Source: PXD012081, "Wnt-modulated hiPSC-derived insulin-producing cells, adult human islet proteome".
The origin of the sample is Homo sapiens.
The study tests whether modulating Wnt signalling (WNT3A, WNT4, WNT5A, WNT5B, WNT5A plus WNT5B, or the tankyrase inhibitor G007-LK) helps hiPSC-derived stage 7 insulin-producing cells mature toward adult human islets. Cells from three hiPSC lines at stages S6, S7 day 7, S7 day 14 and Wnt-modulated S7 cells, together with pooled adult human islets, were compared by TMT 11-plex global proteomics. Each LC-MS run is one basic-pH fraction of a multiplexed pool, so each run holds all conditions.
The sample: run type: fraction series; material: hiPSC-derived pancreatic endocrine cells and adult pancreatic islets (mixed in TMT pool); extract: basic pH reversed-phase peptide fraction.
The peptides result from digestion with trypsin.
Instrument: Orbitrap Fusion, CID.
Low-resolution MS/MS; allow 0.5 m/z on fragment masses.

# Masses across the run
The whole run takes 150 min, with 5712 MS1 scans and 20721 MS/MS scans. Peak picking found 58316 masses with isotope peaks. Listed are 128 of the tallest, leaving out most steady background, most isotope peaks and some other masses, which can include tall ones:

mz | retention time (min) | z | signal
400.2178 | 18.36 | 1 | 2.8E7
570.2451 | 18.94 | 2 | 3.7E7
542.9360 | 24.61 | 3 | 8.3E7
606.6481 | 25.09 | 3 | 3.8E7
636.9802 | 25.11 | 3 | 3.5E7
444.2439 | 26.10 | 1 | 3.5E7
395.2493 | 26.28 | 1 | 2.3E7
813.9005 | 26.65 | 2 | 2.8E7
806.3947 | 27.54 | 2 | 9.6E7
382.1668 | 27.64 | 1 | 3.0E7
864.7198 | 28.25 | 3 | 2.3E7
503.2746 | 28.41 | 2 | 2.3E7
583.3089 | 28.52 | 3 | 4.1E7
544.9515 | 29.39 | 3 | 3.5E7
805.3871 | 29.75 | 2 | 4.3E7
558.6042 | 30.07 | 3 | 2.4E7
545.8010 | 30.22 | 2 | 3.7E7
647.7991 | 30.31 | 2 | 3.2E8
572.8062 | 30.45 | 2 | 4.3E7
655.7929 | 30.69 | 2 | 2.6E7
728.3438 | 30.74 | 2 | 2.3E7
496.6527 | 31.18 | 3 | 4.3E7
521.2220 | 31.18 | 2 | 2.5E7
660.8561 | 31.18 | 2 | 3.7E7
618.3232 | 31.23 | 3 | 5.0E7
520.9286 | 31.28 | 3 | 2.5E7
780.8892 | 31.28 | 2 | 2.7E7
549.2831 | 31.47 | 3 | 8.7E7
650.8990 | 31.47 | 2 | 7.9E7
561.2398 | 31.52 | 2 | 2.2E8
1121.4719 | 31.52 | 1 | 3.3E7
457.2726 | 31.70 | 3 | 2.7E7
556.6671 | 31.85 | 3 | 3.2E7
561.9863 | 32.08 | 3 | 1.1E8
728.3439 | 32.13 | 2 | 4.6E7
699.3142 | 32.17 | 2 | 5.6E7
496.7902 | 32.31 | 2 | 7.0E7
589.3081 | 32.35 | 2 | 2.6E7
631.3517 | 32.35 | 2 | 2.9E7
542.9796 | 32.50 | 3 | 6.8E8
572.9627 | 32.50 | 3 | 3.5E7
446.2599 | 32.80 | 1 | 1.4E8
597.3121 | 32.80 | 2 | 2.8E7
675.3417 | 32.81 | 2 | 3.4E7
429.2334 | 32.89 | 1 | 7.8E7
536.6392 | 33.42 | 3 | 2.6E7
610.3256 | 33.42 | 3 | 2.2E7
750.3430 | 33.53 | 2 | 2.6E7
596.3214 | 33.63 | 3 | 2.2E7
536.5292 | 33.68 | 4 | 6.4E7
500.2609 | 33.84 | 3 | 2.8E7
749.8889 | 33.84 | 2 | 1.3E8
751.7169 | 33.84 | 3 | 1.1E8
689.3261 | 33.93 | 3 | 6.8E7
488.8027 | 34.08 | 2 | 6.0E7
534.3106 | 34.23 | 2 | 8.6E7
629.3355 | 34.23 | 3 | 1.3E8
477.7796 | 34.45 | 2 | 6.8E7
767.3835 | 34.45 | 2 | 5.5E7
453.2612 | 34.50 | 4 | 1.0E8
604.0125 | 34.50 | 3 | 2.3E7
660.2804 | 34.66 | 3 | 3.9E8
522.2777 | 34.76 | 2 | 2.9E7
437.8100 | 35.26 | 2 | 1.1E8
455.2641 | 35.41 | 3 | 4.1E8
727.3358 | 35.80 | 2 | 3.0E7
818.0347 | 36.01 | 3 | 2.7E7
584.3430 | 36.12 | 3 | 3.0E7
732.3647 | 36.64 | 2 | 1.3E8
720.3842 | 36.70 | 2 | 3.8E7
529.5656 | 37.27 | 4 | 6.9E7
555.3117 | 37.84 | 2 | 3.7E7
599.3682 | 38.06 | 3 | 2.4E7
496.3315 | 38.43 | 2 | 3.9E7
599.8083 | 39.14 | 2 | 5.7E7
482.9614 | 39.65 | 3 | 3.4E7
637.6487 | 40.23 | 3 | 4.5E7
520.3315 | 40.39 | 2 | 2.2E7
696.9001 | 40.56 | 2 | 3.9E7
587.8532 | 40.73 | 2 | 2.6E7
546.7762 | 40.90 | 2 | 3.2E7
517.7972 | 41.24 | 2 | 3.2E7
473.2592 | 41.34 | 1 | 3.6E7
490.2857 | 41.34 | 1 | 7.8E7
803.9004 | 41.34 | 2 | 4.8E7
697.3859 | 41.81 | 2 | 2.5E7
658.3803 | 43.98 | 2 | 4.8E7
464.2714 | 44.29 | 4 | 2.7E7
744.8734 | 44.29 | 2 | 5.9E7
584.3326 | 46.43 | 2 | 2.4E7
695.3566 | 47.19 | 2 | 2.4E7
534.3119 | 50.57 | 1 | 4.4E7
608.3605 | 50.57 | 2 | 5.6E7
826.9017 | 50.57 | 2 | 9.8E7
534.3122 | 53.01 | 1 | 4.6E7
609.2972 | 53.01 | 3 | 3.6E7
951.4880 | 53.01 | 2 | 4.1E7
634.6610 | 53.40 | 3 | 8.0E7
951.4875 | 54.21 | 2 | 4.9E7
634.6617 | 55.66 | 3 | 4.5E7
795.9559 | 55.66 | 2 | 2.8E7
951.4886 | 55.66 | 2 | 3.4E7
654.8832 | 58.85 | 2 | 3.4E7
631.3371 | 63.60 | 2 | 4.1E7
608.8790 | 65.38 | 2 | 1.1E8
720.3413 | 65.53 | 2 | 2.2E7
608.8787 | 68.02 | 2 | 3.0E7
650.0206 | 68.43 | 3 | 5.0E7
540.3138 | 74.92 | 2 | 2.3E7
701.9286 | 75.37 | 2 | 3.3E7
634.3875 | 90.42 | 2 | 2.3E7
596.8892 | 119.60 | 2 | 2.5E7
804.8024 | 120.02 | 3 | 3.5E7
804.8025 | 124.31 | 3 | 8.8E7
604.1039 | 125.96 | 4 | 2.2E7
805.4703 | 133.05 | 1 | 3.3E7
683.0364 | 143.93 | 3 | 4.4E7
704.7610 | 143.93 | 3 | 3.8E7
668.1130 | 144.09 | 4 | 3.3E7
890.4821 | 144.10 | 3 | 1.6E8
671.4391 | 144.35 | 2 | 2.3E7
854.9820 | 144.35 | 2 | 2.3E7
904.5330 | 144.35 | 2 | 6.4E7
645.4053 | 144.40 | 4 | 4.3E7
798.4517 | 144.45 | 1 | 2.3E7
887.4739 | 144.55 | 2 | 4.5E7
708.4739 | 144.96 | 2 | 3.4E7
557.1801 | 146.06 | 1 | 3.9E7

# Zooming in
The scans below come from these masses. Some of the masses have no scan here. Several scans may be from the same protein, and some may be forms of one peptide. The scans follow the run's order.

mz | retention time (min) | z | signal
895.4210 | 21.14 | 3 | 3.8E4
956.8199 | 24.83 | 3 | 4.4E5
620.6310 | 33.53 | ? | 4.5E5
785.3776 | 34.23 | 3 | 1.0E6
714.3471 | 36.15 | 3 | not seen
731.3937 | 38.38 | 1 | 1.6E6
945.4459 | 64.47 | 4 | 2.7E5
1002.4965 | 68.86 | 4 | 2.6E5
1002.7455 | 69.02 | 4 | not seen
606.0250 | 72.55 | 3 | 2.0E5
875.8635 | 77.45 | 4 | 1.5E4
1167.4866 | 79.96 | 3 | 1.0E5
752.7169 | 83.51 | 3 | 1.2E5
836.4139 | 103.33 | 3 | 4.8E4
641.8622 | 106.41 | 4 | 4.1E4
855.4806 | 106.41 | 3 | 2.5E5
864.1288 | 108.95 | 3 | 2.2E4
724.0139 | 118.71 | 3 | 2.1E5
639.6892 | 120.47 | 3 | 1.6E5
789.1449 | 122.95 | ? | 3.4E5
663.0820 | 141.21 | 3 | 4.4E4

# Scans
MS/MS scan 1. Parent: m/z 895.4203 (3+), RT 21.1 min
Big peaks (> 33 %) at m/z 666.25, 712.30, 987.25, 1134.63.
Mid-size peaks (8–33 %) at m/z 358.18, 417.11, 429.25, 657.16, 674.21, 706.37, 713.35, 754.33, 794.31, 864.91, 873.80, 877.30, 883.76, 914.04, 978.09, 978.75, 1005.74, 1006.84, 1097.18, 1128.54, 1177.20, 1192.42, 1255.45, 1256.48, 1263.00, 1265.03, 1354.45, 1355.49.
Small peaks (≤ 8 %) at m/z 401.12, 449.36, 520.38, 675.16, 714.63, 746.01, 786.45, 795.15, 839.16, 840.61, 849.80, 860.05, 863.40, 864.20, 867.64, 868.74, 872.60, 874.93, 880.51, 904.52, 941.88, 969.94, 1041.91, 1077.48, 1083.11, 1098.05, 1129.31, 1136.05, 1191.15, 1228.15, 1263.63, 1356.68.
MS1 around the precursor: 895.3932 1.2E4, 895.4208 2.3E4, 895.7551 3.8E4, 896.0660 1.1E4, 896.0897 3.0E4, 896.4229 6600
Fragment matches: 358.18 b2, 401.12 a3, 417.11 y3, 429.25 b3, 657.16 y6-NH3, 666.25 y11^2, 674.21 y6, 675.16 y6 iso1, 712.30 b6, 713.35 b6 iso1, 794.31 y14^2, 849.80 y15-H2O^2, 877.30 b16^2, 914.04 y17-H2O^2, 978.09 y18-H2O^2, 987.25 y18^2, 1005.74 b18^2, 1128.54 y21^2, 1134.63 b21^2, 1192.42 y23^2, 1255.45 b23^2, 1354.45 b13, 1355.49 b13 iso1
Best candidate: (tmt)-AGAPADQGAEAADNQREEAADNQR (prob. 99%)

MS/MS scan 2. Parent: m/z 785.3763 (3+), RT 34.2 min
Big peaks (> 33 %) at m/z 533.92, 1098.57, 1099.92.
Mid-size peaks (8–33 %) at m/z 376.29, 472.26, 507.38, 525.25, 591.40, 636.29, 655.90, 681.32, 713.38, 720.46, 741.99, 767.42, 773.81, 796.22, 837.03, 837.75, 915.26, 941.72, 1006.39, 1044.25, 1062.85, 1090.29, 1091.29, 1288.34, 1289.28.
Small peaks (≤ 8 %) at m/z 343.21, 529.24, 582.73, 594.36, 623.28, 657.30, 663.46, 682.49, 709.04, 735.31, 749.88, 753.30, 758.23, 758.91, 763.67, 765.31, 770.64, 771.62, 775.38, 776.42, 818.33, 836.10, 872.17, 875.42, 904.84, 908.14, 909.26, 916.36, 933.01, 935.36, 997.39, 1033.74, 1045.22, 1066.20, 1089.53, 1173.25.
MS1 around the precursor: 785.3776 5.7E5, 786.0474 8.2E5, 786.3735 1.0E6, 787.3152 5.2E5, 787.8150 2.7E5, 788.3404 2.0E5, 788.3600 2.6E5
Fragment matches: 343.21 b1, 376.29 y1, 472.26 b2, 507.38 y2, 529.24 b3, 533.92 y7^2, 591.40 y8^2, 594.36 y3, 655.90 y9^2, 657.30 b4, 681.32 y4, 682.49 y4 iso1, 720.46 y10^2, 796.22 y5, 837.75 b12^2, 915.26 b6 or b14-H2O^2, 941.72 y14^2, 1006.39 y15^2, 1044.25 b7, 1045.22 b7 iso1, 1288.34 b9, 1289.28 b9 iso1
Best candidate: (tmt)-LEGQEEEEDNRDSSMK(tmt) (prob. 99%)

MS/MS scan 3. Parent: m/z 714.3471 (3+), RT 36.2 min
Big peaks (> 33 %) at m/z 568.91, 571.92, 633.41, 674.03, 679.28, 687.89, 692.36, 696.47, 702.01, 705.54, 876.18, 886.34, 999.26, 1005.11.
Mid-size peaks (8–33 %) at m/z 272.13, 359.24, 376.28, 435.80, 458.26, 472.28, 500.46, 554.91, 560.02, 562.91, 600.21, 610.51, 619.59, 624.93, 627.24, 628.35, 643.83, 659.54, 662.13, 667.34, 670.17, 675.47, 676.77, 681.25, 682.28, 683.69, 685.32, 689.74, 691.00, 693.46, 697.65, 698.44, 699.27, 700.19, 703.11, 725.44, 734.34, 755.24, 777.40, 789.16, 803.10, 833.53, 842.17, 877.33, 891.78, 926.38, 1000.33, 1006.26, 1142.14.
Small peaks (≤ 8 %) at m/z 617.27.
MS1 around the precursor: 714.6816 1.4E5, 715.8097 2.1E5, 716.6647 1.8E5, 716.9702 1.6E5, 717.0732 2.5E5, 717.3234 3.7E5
Fragment matches: 272.13 y2, 458.26 y4, 472.28 b2, 568.91 b8^2, 571.92 y10^2, 600.21 b3, 628.35 y11^2, 633.41 b9^2, 674.03 y6, 685.32 y12^2, 734.34 b11^2, 755.24 b5-NH3, 789.16 y7, 842.17 b13^2, 876.18 y8, 877.33 y8 iso1, 886.34 b6 or b14^2, 891.78 y16^2, 926.38 b15-H2O^2, 999.26 b7, 1000.33 b7 iso1, 1005.11 y9, 1006.26 y9 iso1, 1142.14 y10
Best candidate: (tmt)-EIQN(deam)GNLHESDSESVPR (prob. 90%) / (tmt)-EIQNGN(deam)LHESDSESVPR (prob. 5%)

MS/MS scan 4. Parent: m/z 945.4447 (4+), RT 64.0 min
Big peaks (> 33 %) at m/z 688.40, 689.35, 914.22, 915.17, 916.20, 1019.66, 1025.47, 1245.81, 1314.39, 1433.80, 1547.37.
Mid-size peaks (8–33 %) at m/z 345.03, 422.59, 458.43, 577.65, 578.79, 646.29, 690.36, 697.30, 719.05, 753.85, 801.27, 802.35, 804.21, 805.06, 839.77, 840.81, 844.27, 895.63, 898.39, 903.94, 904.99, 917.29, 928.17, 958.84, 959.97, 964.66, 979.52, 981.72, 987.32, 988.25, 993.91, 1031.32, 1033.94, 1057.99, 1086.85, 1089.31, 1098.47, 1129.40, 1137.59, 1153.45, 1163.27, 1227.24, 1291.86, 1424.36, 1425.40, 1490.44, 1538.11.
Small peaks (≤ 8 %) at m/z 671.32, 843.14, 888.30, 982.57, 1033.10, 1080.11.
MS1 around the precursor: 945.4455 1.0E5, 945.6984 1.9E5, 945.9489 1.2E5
Fragment matches: 577.65 y9^2, 646.29 y16^3 or y10^2, 671.32 y4-NH3, 688.40 y4, 689.35 y4 iso1, 801.27 y5, 844.27 b6, 888.30 y6, 903.94 y15^2, 915.17 b7, 916.20 b7 iso1, 987.32 b16^2, 1033.10 y17^2, 1086.85 b18^2, 1098.47 y28^3, 1137.59 b19^2, 1153.45 y9
Best candidate: (tmt)-AEGNN(deam)QAPGEEEEEEEEATNTHPPASLPSQK(tmt) (prob. 35%) / (tmt)-AEGN(deam)NQAPGEEEEEEEEATNTHPPASLPSQK(tmt) (prob. 35%) / (tmt)-AEGNNQ(deam)APGEEEEEEEEATNTHPPASLPSQK(tmt) (prob. 10%)

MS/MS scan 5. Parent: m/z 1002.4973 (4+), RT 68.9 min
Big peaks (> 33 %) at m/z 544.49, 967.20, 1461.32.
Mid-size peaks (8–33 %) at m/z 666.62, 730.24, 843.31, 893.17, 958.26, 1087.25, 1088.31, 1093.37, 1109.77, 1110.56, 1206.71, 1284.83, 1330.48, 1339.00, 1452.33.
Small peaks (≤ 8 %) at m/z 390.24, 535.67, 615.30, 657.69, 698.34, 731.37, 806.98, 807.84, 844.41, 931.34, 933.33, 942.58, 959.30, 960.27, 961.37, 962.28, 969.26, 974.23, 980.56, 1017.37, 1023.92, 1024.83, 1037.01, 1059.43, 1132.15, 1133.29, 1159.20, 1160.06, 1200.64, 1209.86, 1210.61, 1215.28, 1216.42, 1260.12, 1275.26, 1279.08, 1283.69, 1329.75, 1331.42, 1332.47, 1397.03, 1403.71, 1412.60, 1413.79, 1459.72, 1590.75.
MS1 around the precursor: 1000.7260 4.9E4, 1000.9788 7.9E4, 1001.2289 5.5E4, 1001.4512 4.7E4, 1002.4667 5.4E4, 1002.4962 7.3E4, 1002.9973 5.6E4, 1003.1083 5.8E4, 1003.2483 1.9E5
Fragment matches: 390.24 y3, 615.30 b5, 666.62 y10^2, 730.24 b6, 731.37 b6 iso1, 843.31 b7, 844.41 b7 iso1, 893.17 y21^3, 958.26 b8, 959.30 b8 iso1, 967.20 y13^2, 1023.92 y15^2, 1093.37 y26^3, 1110.56 y17^2, 1206.71 b29^3, 1330.48 b11, 1339.00 y21^2 or b22^2, 1459.72 b12
Best candidate: (tmt)-GGTVADLDEQDEETVTAGGK(tmt)EDEDPAK(tmt)GDQSR (prob. 99%)

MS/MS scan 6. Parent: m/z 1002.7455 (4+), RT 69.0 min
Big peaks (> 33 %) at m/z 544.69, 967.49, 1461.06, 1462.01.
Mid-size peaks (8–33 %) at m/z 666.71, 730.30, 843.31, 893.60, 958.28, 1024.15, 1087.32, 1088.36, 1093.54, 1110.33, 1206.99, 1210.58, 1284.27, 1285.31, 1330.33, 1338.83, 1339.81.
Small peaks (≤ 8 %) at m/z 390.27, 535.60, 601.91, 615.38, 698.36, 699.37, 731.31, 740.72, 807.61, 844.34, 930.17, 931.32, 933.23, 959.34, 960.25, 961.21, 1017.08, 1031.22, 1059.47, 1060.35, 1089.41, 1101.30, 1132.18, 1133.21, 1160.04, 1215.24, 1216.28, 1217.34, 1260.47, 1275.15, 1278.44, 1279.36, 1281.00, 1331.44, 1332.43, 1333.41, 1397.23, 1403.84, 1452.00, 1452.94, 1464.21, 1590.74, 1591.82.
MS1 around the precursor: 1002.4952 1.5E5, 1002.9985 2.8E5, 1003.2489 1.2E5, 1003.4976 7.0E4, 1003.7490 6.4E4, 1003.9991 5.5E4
Fragment matches: 544.69 y8^2 or b9^2, 666.71 y10^2, 730.30 b6 or b12^2, 843.31 b7, 844.34 b7 iso1, 958.28 b8, 959.34 b8 iso1, 967.49 y13^2, 1024.15 y15^2, 1087.32 y8 or b9, 1110.33 y17^2, 1210.58 y19^2, 1215.24 b10, 1216.28 b10 iso1, 1281.00 b21^2, 1338.83 b22^2 or y21^2, 1461.06 y23^2 or b24^2
Best candidate: (tmt)-GGTVADLDEQDEETVTAGGK(tmt)EDEDPAK(tmt)GDQSR isolated at M+1 (prob. 50%) / (tmt)-GGTVADLDEQDEETVTAGGK(tmt)EDEDPAK(tmt)GDQ(deam)SR (prob. 20%)

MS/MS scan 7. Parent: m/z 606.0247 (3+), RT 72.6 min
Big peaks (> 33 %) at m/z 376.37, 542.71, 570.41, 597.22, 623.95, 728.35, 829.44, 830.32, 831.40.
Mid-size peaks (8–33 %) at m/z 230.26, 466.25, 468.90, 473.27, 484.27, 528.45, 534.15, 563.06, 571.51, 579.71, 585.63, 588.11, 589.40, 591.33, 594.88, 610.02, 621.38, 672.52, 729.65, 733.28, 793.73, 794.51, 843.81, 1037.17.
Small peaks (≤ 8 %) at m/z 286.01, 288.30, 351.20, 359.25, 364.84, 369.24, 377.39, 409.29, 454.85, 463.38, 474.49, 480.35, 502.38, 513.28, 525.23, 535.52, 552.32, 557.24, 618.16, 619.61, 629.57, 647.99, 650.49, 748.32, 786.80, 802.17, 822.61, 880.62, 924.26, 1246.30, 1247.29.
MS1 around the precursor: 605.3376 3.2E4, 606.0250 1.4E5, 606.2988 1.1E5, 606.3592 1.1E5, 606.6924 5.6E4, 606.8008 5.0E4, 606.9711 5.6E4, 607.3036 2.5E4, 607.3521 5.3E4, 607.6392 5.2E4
Fragment matches: 376.37 y1, 377.39 y1 iso1, 468.90 b4^2, 473.27 y2, 542.71 b5^2, 552.32 y3-H2O, 570.41 y3, 571.51 y3 iso1, 619.61 y6^2, 623.95 b6^2, 672.52 b7^2, 729.65 y8^2, 733.28 y4, 880.62 y5
Best candidate: (tmt)-EGYK(tmt)FYPPK(tmt) (prob. 99%)

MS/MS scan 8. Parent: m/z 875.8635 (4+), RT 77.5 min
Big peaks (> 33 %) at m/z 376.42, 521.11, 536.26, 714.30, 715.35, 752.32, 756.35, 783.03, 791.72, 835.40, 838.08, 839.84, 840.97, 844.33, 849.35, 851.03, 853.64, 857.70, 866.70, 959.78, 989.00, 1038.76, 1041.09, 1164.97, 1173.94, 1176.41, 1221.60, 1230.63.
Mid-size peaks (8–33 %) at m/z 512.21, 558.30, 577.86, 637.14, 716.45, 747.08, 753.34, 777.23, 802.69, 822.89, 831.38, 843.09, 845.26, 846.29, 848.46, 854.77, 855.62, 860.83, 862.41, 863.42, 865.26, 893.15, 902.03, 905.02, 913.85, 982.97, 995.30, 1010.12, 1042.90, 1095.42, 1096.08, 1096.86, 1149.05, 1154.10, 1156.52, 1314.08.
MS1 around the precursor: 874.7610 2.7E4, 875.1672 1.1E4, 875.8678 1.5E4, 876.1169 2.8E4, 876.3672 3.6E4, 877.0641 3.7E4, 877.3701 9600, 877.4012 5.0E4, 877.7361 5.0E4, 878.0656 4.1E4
Fragment matches: 376.42 y1, 536.26 y2, 558.30 b3, 577.86 y7^2, 637.14 y3, 714.30 b5, 715.35 b5 iso1, 752.32 y4, 753.34 y4 iso1, 846.29 a6, 849.35 b13^2, 905.02 b14-H2O^2, 913.85 b14^2, 959.78 y14^2, 995.30 b15^2, 1038.76 y16^2, 1096.08 b17^2, 1096.86 y17^2, 1164.97 b19-H2O^2, 1173.94 b19^2, 1176.41 y18^2, 1221.60 b20-H2O^2, 1230.63 b20^2, 1314.08 y20^2
Best candidate: (tmt)-VNDGVC(cam)DC(cam)C(cam)DGTDEYNSGVIC(cam)EN(deam)TC(cam)K(tmt) (prob. 98%)

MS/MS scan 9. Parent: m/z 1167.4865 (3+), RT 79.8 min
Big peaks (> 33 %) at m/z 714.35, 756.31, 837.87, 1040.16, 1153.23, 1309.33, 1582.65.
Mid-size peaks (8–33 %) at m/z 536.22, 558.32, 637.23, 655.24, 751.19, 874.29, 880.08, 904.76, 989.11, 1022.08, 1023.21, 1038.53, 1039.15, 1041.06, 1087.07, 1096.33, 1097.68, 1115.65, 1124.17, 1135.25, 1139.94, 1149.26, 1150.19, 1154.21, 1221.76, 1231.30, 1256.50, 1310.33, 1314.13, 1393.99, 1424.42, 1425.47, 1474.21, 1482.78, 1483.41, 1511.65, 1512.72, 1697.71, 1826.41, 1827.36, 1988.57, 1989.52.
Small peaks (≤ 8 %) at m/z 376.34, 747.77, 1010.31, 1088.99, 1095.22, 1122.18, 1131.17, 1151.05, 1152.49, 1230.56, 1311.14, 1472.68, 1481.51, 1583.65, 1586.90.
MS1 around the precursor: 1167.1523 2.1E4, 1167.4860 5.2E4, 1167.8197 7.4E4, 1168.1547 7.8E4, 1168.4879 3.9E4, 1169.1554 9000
The same neutral mass as scan 8, in a different charge state, but 2 min later. A modification may sit on another residue here, which would move the fragments between the two sites. Recurring here: scan 8's b3, b5, y2, y3, y16^2 and y20^2.
Fragment matches: 536.22 y2, 558.32 b3, 637.23 y3, 655.24 y9^2 or b9^2, 714.35 b5, 751.19 y4, 756.31 y11^2, 837.87 y12^2, 874.29 b6, 880.08 y5, 904.76 b14-H2O^2, 989.11 b7, 1010.31 y15^2, 1023.21 y6-NH3, 1039.15 y16^2, 1040.16 y6, 1041.06 y6 iso1, 1096.33 y17^2 or b17^2, 1115.65 b18-H2O^2, 1131.17 b8-H2O, 1135.25 y7-H2O, 1149.26 b8, 1153.23 y7, 1154.21 y7 iso1, 1221.76 b20-H2O^2, 1231.30 b20^2, 1256.50 y19^2, 1309.33 b9 or y9, 1314.13 y20^2, 1393.99 y21^2, 1424.42 b10, 1425.47 b10 iso1, 1481.51 b11, 1482.78 b24^2, 1511.65 y11, 1512.72 y11 iso1, 1582.65 b12, 1583.65 b12 iso1, 1586.90 y25^2, 1826.41 b14, 1827.36 b14 iso1
Best candidate: (tmt)-VNDGVC(cam)DC(cam)C(cam)DGTDEYN(deam)SGVIC(cam)ENTC(cam)K(tmt) (prob. 60%)

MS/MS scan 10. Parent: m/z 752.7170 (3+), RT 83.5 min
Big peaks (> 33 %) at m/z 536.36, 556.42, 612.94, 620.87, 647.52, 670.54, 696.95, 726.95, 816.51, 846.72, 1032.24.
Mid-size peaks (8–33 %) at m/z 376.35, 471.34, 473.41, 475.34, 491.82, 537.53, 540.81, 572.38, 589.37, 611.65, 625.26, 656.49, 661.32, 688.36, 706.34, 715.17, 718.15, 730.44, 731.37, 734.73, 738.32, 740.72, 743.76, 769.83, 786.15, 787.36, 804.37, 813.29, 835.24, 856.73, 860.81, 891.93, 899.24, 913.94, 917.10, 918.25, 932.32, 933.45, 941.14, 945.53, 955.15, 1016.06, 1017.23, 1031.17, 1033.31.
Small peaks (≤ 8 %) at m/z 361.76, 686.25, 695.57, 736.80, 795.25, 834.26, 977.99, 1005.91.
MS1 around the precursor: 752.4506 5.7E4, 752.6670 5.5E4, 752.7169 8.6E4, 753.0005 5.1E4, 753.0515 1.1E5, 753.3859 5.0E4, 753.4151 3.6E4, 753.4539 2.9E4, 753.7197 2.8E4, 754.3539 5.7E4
Fragment matches: 361.76 b4^2, 473.41 y8^2, 491.82 b6^2, 556.42 b7^2, 589.37 y5, 612.94 b8^2, 625.26 b3, 647.52 b9-H2O^2, 656.49 b9^2, 696.95 b10-H2O^2, 718.15 y6, 769.83 b11^2, 816.51 y14^2, 834.26 b12^2, 899.24 b13^2, 945.53 y8, 1005.91 b15^2
Best candidate: (tmt)-EHEPPYEISVQEEITAR (prob. 99%)

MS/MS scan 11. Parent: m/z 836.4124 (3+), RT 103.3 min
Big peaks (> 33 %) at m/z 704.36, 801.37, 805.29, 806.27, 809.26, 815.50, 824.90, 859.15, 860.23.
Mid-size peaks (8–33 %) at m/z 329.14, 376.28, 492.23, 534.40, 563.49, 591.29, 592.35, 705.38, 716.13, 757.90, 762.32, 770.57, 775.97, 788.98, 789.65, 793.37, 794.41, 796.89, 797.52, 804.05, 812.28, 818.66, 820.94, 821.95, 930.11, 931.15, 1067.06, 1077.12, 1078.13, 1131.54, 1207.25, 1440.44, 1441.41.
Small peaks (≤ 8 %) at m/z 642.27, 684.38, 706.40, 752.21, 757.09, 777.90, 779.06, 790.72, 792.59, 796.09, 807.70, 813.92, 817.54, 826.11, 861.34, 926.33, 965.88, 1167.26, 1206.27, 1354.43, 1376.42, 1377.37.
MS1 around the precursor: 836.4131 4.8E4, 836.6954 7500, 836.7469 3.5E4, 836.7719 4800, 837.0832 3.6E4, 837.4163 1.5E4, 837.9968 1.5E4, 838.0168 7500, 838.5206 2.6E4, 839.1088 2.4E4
Fragment matches: 329.14 b1, 492.23 b2, 534.40 b7^2, 591.29 b3, 592.35 b3 iso1, 642.27 b9-H2O^2, 704.36 b4, 705.38 b4 iso1, 716.13 b10^2, 762.32 y6, 788.98 y13^2 or b11^2, 805.29 a5, 824.90 b12^2, 859.15 y7, 860.23 y7 iso1, 930.11 y8, 931.15 y8 iso1, 1067.06 b16^2, 1077.12 y9, 1078.13 y9 iso1, 1131.54 b17^2, 1206.27 y10, 1440.44 y12, 1441.41 y12 iso1
Best candidate: (tmt)-VYVIEPHSM(ox)EFAPC(cam)QVEAR (prob. 99%)

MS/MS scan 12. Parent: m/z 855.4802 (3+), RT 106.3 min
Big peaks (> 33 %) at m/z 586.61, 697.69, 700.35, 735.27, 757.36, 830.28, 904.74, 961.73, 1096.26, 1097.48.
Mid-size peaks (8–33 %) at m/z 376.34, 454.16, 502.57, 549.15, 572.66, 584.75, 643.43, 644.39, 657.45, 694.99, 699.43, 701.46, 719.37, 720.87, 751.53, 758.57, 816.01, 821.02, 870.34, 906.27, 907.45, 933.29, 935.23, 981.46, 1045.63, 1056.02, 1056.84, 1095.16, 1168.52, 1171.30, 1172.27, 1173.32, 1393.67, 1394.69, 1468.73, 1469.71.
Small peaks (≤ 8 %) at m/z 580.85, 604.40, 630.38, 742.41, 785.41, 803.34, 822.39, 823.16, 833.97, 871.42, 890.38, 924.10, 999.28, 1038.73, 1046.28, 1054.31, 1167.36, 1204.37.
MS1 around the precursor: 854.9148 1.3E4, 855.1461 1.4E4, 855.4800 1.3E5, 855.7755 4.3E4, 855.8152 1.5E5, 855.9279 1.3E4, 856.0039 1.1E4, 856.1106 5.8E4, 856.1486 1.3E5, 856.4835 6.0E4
Fragment matches: 376.34 y1, 454.16 b2, 502.57 b8^2, 586.61 b10^2, 643.43 y4, 644.39 y4 iso1, 697.69 y12^2, 699.43 b12^2, 700.35 y5, 701.46 y5 iso1, 719.37 b5-NH3, 735.27 b13^2, 757.36 y6, 821.02 y15-H2O^2, 830.28 y15^2, 870.34 y7, 871.42 y7 iso1, 904.74 b16^2, 906.27 b7, 907.45 b7 iso1, 924.10 b17-H2O^2, 933.29 b17^2, 961.73 b18^2, 981.46 y8-H2O, 1038.73 b20^2, 1056.02 y20^2, 1095.16 b21^2, 1096.26 y9, 1167.36 y10, 1393.67 y12, 1394.69 y12 iso1, 1468.73 b13, 1469.71 b13 iso1
Best candidate: (tmt)-SHPQGLGPPAPEAPELGGPGLK(tmt) (prob. 99%)

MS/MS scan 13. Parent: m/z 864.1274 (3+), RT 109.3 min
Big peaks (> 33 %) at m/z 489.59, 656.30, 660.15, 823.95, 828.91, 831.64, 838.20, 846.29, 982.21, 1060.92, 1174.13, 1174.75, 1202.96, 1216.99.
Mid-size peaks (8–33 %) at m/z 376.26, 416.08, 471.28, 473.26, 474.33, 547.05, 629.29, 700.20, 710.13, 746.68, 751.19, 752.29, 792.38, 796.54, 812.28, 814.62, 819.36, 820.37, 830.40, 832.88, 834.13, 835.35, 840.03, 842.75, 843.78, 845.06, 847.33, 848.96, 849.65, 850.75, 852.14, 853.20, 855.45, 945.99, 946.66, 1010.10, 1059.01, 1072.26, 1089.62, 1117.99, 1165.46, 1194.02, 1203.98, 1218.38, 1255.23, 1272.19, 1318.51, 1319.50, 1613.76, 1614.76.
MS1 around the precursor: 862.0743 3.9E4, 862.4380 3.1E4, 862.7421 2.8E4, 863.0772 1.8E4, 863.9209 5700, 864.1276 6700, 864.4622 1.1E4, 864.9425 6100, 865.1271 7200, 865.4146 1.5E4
Fragment matches: 376.26 y1 or b5^2, 489.59 y4^2, 660.15 y7^2, 710.13 y8^2, 751.19 b5, 796.54 y10^2, 830.40 y3, 834.13 b6-H2O, 852.14 b6, 1059.01 y15^2, 1318.51 y7
Best candidate: (tmt)-EDGGYTFTATPEDFPK(tmt)K(tmt) (prob. 99%)

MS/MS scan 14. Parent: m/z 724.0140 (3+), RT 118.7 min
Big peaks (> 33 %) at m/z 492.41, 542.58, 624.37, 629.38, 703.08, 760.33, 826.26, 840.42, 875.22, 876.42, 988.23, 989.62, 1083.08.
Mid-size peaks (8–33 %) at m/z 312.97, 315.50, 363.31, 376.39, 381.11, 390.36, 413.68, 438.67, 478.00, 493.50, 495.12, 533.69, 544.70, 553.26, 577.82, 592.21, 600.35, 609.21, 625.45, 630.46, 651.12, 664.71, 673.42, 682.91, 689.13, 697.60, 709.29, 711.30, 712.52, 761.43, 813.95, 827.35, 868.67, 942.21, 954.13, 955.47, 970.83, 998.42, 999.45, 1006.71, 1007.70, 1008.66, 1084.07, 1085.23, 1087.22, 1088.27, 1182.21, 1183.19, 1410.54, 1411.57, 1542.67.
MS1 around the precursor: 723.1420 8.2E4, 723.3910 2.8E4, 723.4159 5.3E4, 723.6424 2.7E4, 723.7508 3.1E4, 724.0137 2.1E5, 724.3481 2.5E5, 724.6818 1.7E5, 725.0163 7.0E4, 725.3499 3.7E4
Fragment matches: 363.31 y9^3, 492.41 y4, 493.50 y4 iso1, 495.12 y8^2, 544.70 y9^2, 553.26 b2, 592.21 b8^2, 609.21 y10^2, 624.37 b3, 625.45 b3 iso1, 629.38 y5, 630.46 y5 iso1, 711.30 b4, 760.33 y6, 761.43 y6 iso1, 826.26 b5, 827.35 b5 iso1, 868.67 b13^2, 875.22 y7, 942.21 b14^2, 988.23 y8, 989.62 b15-H2O^2, 998.42 b15^2, 1410.54 b10, 1411.57 b10 iso1
Best candidate: (tmt)-C(cam)YASDQEVLDMHGFLR (prob. 99%)

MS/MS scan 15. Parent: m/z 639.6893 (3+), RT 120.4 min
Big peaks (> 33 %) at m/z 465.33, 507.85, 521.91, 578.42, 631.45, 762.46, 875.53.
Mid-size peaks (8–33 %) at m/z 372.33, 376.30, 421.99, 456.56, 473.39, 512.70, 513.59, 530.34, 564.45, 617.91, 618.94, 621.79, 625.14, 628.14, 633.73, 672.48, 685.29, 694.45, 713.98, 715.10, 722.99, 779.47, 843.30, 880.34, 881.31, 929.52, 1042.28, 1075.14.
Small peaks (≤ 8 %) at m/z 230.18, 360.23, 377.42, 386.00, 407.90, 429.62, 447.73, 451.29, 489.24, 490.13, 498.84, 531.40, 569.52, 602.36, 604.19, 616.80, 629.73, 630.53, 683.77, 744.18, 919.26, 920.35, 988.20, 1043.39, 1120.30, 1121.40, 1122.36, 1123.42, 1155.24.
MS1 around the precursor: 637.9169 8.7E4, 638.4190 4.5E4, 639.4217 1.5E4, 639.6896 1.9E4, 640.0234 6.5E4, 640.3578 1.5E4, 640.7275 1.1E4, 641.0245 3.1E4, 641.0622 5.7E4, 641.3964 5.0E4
Fragment matches: 360.23 y3, 421.99 b6^2, 465.33 b7^2, 473.39 y4 or a2, 521.91 b8^2, 530.34 y5, 531.40 y5 iso1, 569.52 b9-H2O^2, 578.42 b9^2, 631.45 y6, 633.73 precursor-H2O^3, 672.48 b4, 694.45 b11^2, 713.98 b12-H2O^2, 722.99 b12^2, 762.46 y7, 779.47 b13^2, 875.53 y8, 929.52 b7
Best candidate: (tmt)-DRGNVASLIMTGLQGR (prob. 99%)

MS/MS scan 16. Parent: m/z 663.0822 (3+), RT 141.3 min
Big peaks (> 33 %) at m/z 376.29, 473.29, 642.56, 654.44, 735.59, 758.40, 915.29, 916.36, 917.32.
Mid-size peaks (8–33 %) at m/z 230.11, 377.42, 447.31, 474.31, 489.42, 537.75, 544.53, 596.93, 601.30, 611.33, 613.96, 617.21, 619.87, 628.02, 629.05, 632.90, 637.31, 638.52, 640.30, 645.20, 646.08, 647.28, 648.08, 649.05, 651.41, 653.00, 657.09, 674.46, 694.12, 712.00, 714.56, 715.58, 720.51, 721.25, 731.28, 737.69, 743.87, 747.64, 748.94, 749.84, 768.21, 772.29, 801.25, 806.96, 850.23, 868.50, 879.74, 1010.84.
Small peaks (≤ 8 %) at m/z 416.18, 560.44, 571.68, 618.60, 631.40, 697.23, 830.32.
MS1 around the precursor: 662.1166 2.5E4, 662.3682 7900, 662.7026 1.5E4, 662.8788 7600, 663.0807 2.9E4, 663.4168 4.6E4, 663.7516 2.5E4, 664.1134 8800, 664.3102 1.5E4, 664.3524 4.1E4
Fragment matches: 376.29 y1, 377.42 y1 iso1, 416.18 y3^2, 473.29 y2, 474.31 y2 iso1, 544.53 y6^2, 601.30 b4, 637.31 y7^2, 694.12 y8^2, 697.23 b5-NH3, 714.56 b5, 715.58 b5 iso1, 737.69 y9^2, 758.40 b10^2
Best candidate: (tmt)-GVQSLWGSLK(tmt)PK(tmt) (prob. 99%)

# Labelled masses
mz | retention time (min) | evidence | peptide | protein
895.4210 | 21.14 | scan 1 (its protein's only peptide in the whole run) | (tmt)-AGAPADQGAEAADNQREEAADNQR | CCDC8 (rests on one peptide)
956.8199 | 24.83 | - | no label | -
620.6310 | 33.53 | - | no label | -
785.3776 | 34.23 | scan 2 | (tmt)-LEGQEEEEDNRDSSMK(tmt) | CHGA
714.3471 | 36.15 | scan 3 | (tmt)-EIQN(deam)GNLHESDSESVPR (site uncertain) | KTN1
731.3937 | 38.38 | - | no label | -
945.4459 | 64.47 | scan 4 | (tmt)-AEGNN(deam)QAPGEEEEEEEEATNTHPPASLPSQK(tmt) (site uncertain) | CHGA
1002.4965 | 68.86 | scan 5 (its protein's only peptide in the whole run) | (tmt)-GGTVADLDEQDEETVTAGGK(tmt)EDEDPAK(tmt)GDQSR | SMARCC1 (rests on one peptide)
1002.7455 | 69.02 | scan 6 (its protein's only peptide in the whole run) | (tmt)-GGTVADLDEQDEETVTAGGK(tmt)EDEDPAK(tmt)GDQSR isolated at M+1 (uncertain) | SMARCC1, if the peptide is right (rests on one peptide)
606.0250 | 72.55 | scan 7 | (tmt)-EGYK(tmt)FYPPK(tmt) | PAICS
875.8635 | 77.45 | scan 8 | (tmt)-VNDGVC(cam)DC(cam)C(cam)DGTDEYNSGVIC(cam)EN(deam)TC(cam)K(tmt) | PRKCSH
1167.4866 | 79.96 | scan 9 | (tmt)-VNDGVC(cam)DC(cam)C(cam)DGTDEYN(deam)SGVIC(cam)ENTC(cam)K(tmt) (uncertain) | PRKCSH, if the peptide is right
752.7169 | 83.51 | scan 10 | (tmt)-EHEPPYEISVQEEITAR | PANK4
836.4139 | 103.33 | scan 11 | (tmt)-VYVIEPHSM(ox)EFAPC(cam)QVEAR | NUP210
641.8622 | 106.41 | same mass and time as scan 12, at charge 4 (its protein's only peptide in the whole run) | (tmt)-SHPQGLGPPAPEAPELGGPGLK(tmt) | DUOX2 (rests on one peptide)
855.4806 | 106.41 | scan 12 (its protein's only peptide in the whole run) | (tmt)-SHPQGLGPPAPEAPELGGPGLK(tmt) | DUOX2 (rests on one peptide)
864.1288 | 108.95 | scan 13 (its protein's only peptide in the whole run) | (tmt)-EDGGYTFTATPEDFPK(tmt)K(tmt) | TBL2 (rests on one peptide)
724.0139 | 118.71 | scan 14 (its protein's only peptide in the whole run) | (tmt)-C(cam)YASDQEVLDMHGFLR | PML (rests on one peptide)
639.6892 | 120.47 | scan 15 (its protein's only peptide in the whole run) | (tmt)-DRGNVASLIMTGLQGR | PLXNA2 (rests on one peptide)
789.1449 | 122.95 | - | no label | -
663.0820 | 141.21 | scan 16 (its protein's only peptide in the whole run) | (tmt)-GVQSLWGSLK(tmt)PK(tmt) | APBB1 (rests on one peptide)

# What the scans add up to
- Scans 2 and 4: 2 peptides of Chromogranin-A (CHGA, P10645). These scans cover residues 163-193 and 358-373 of its 457 residues.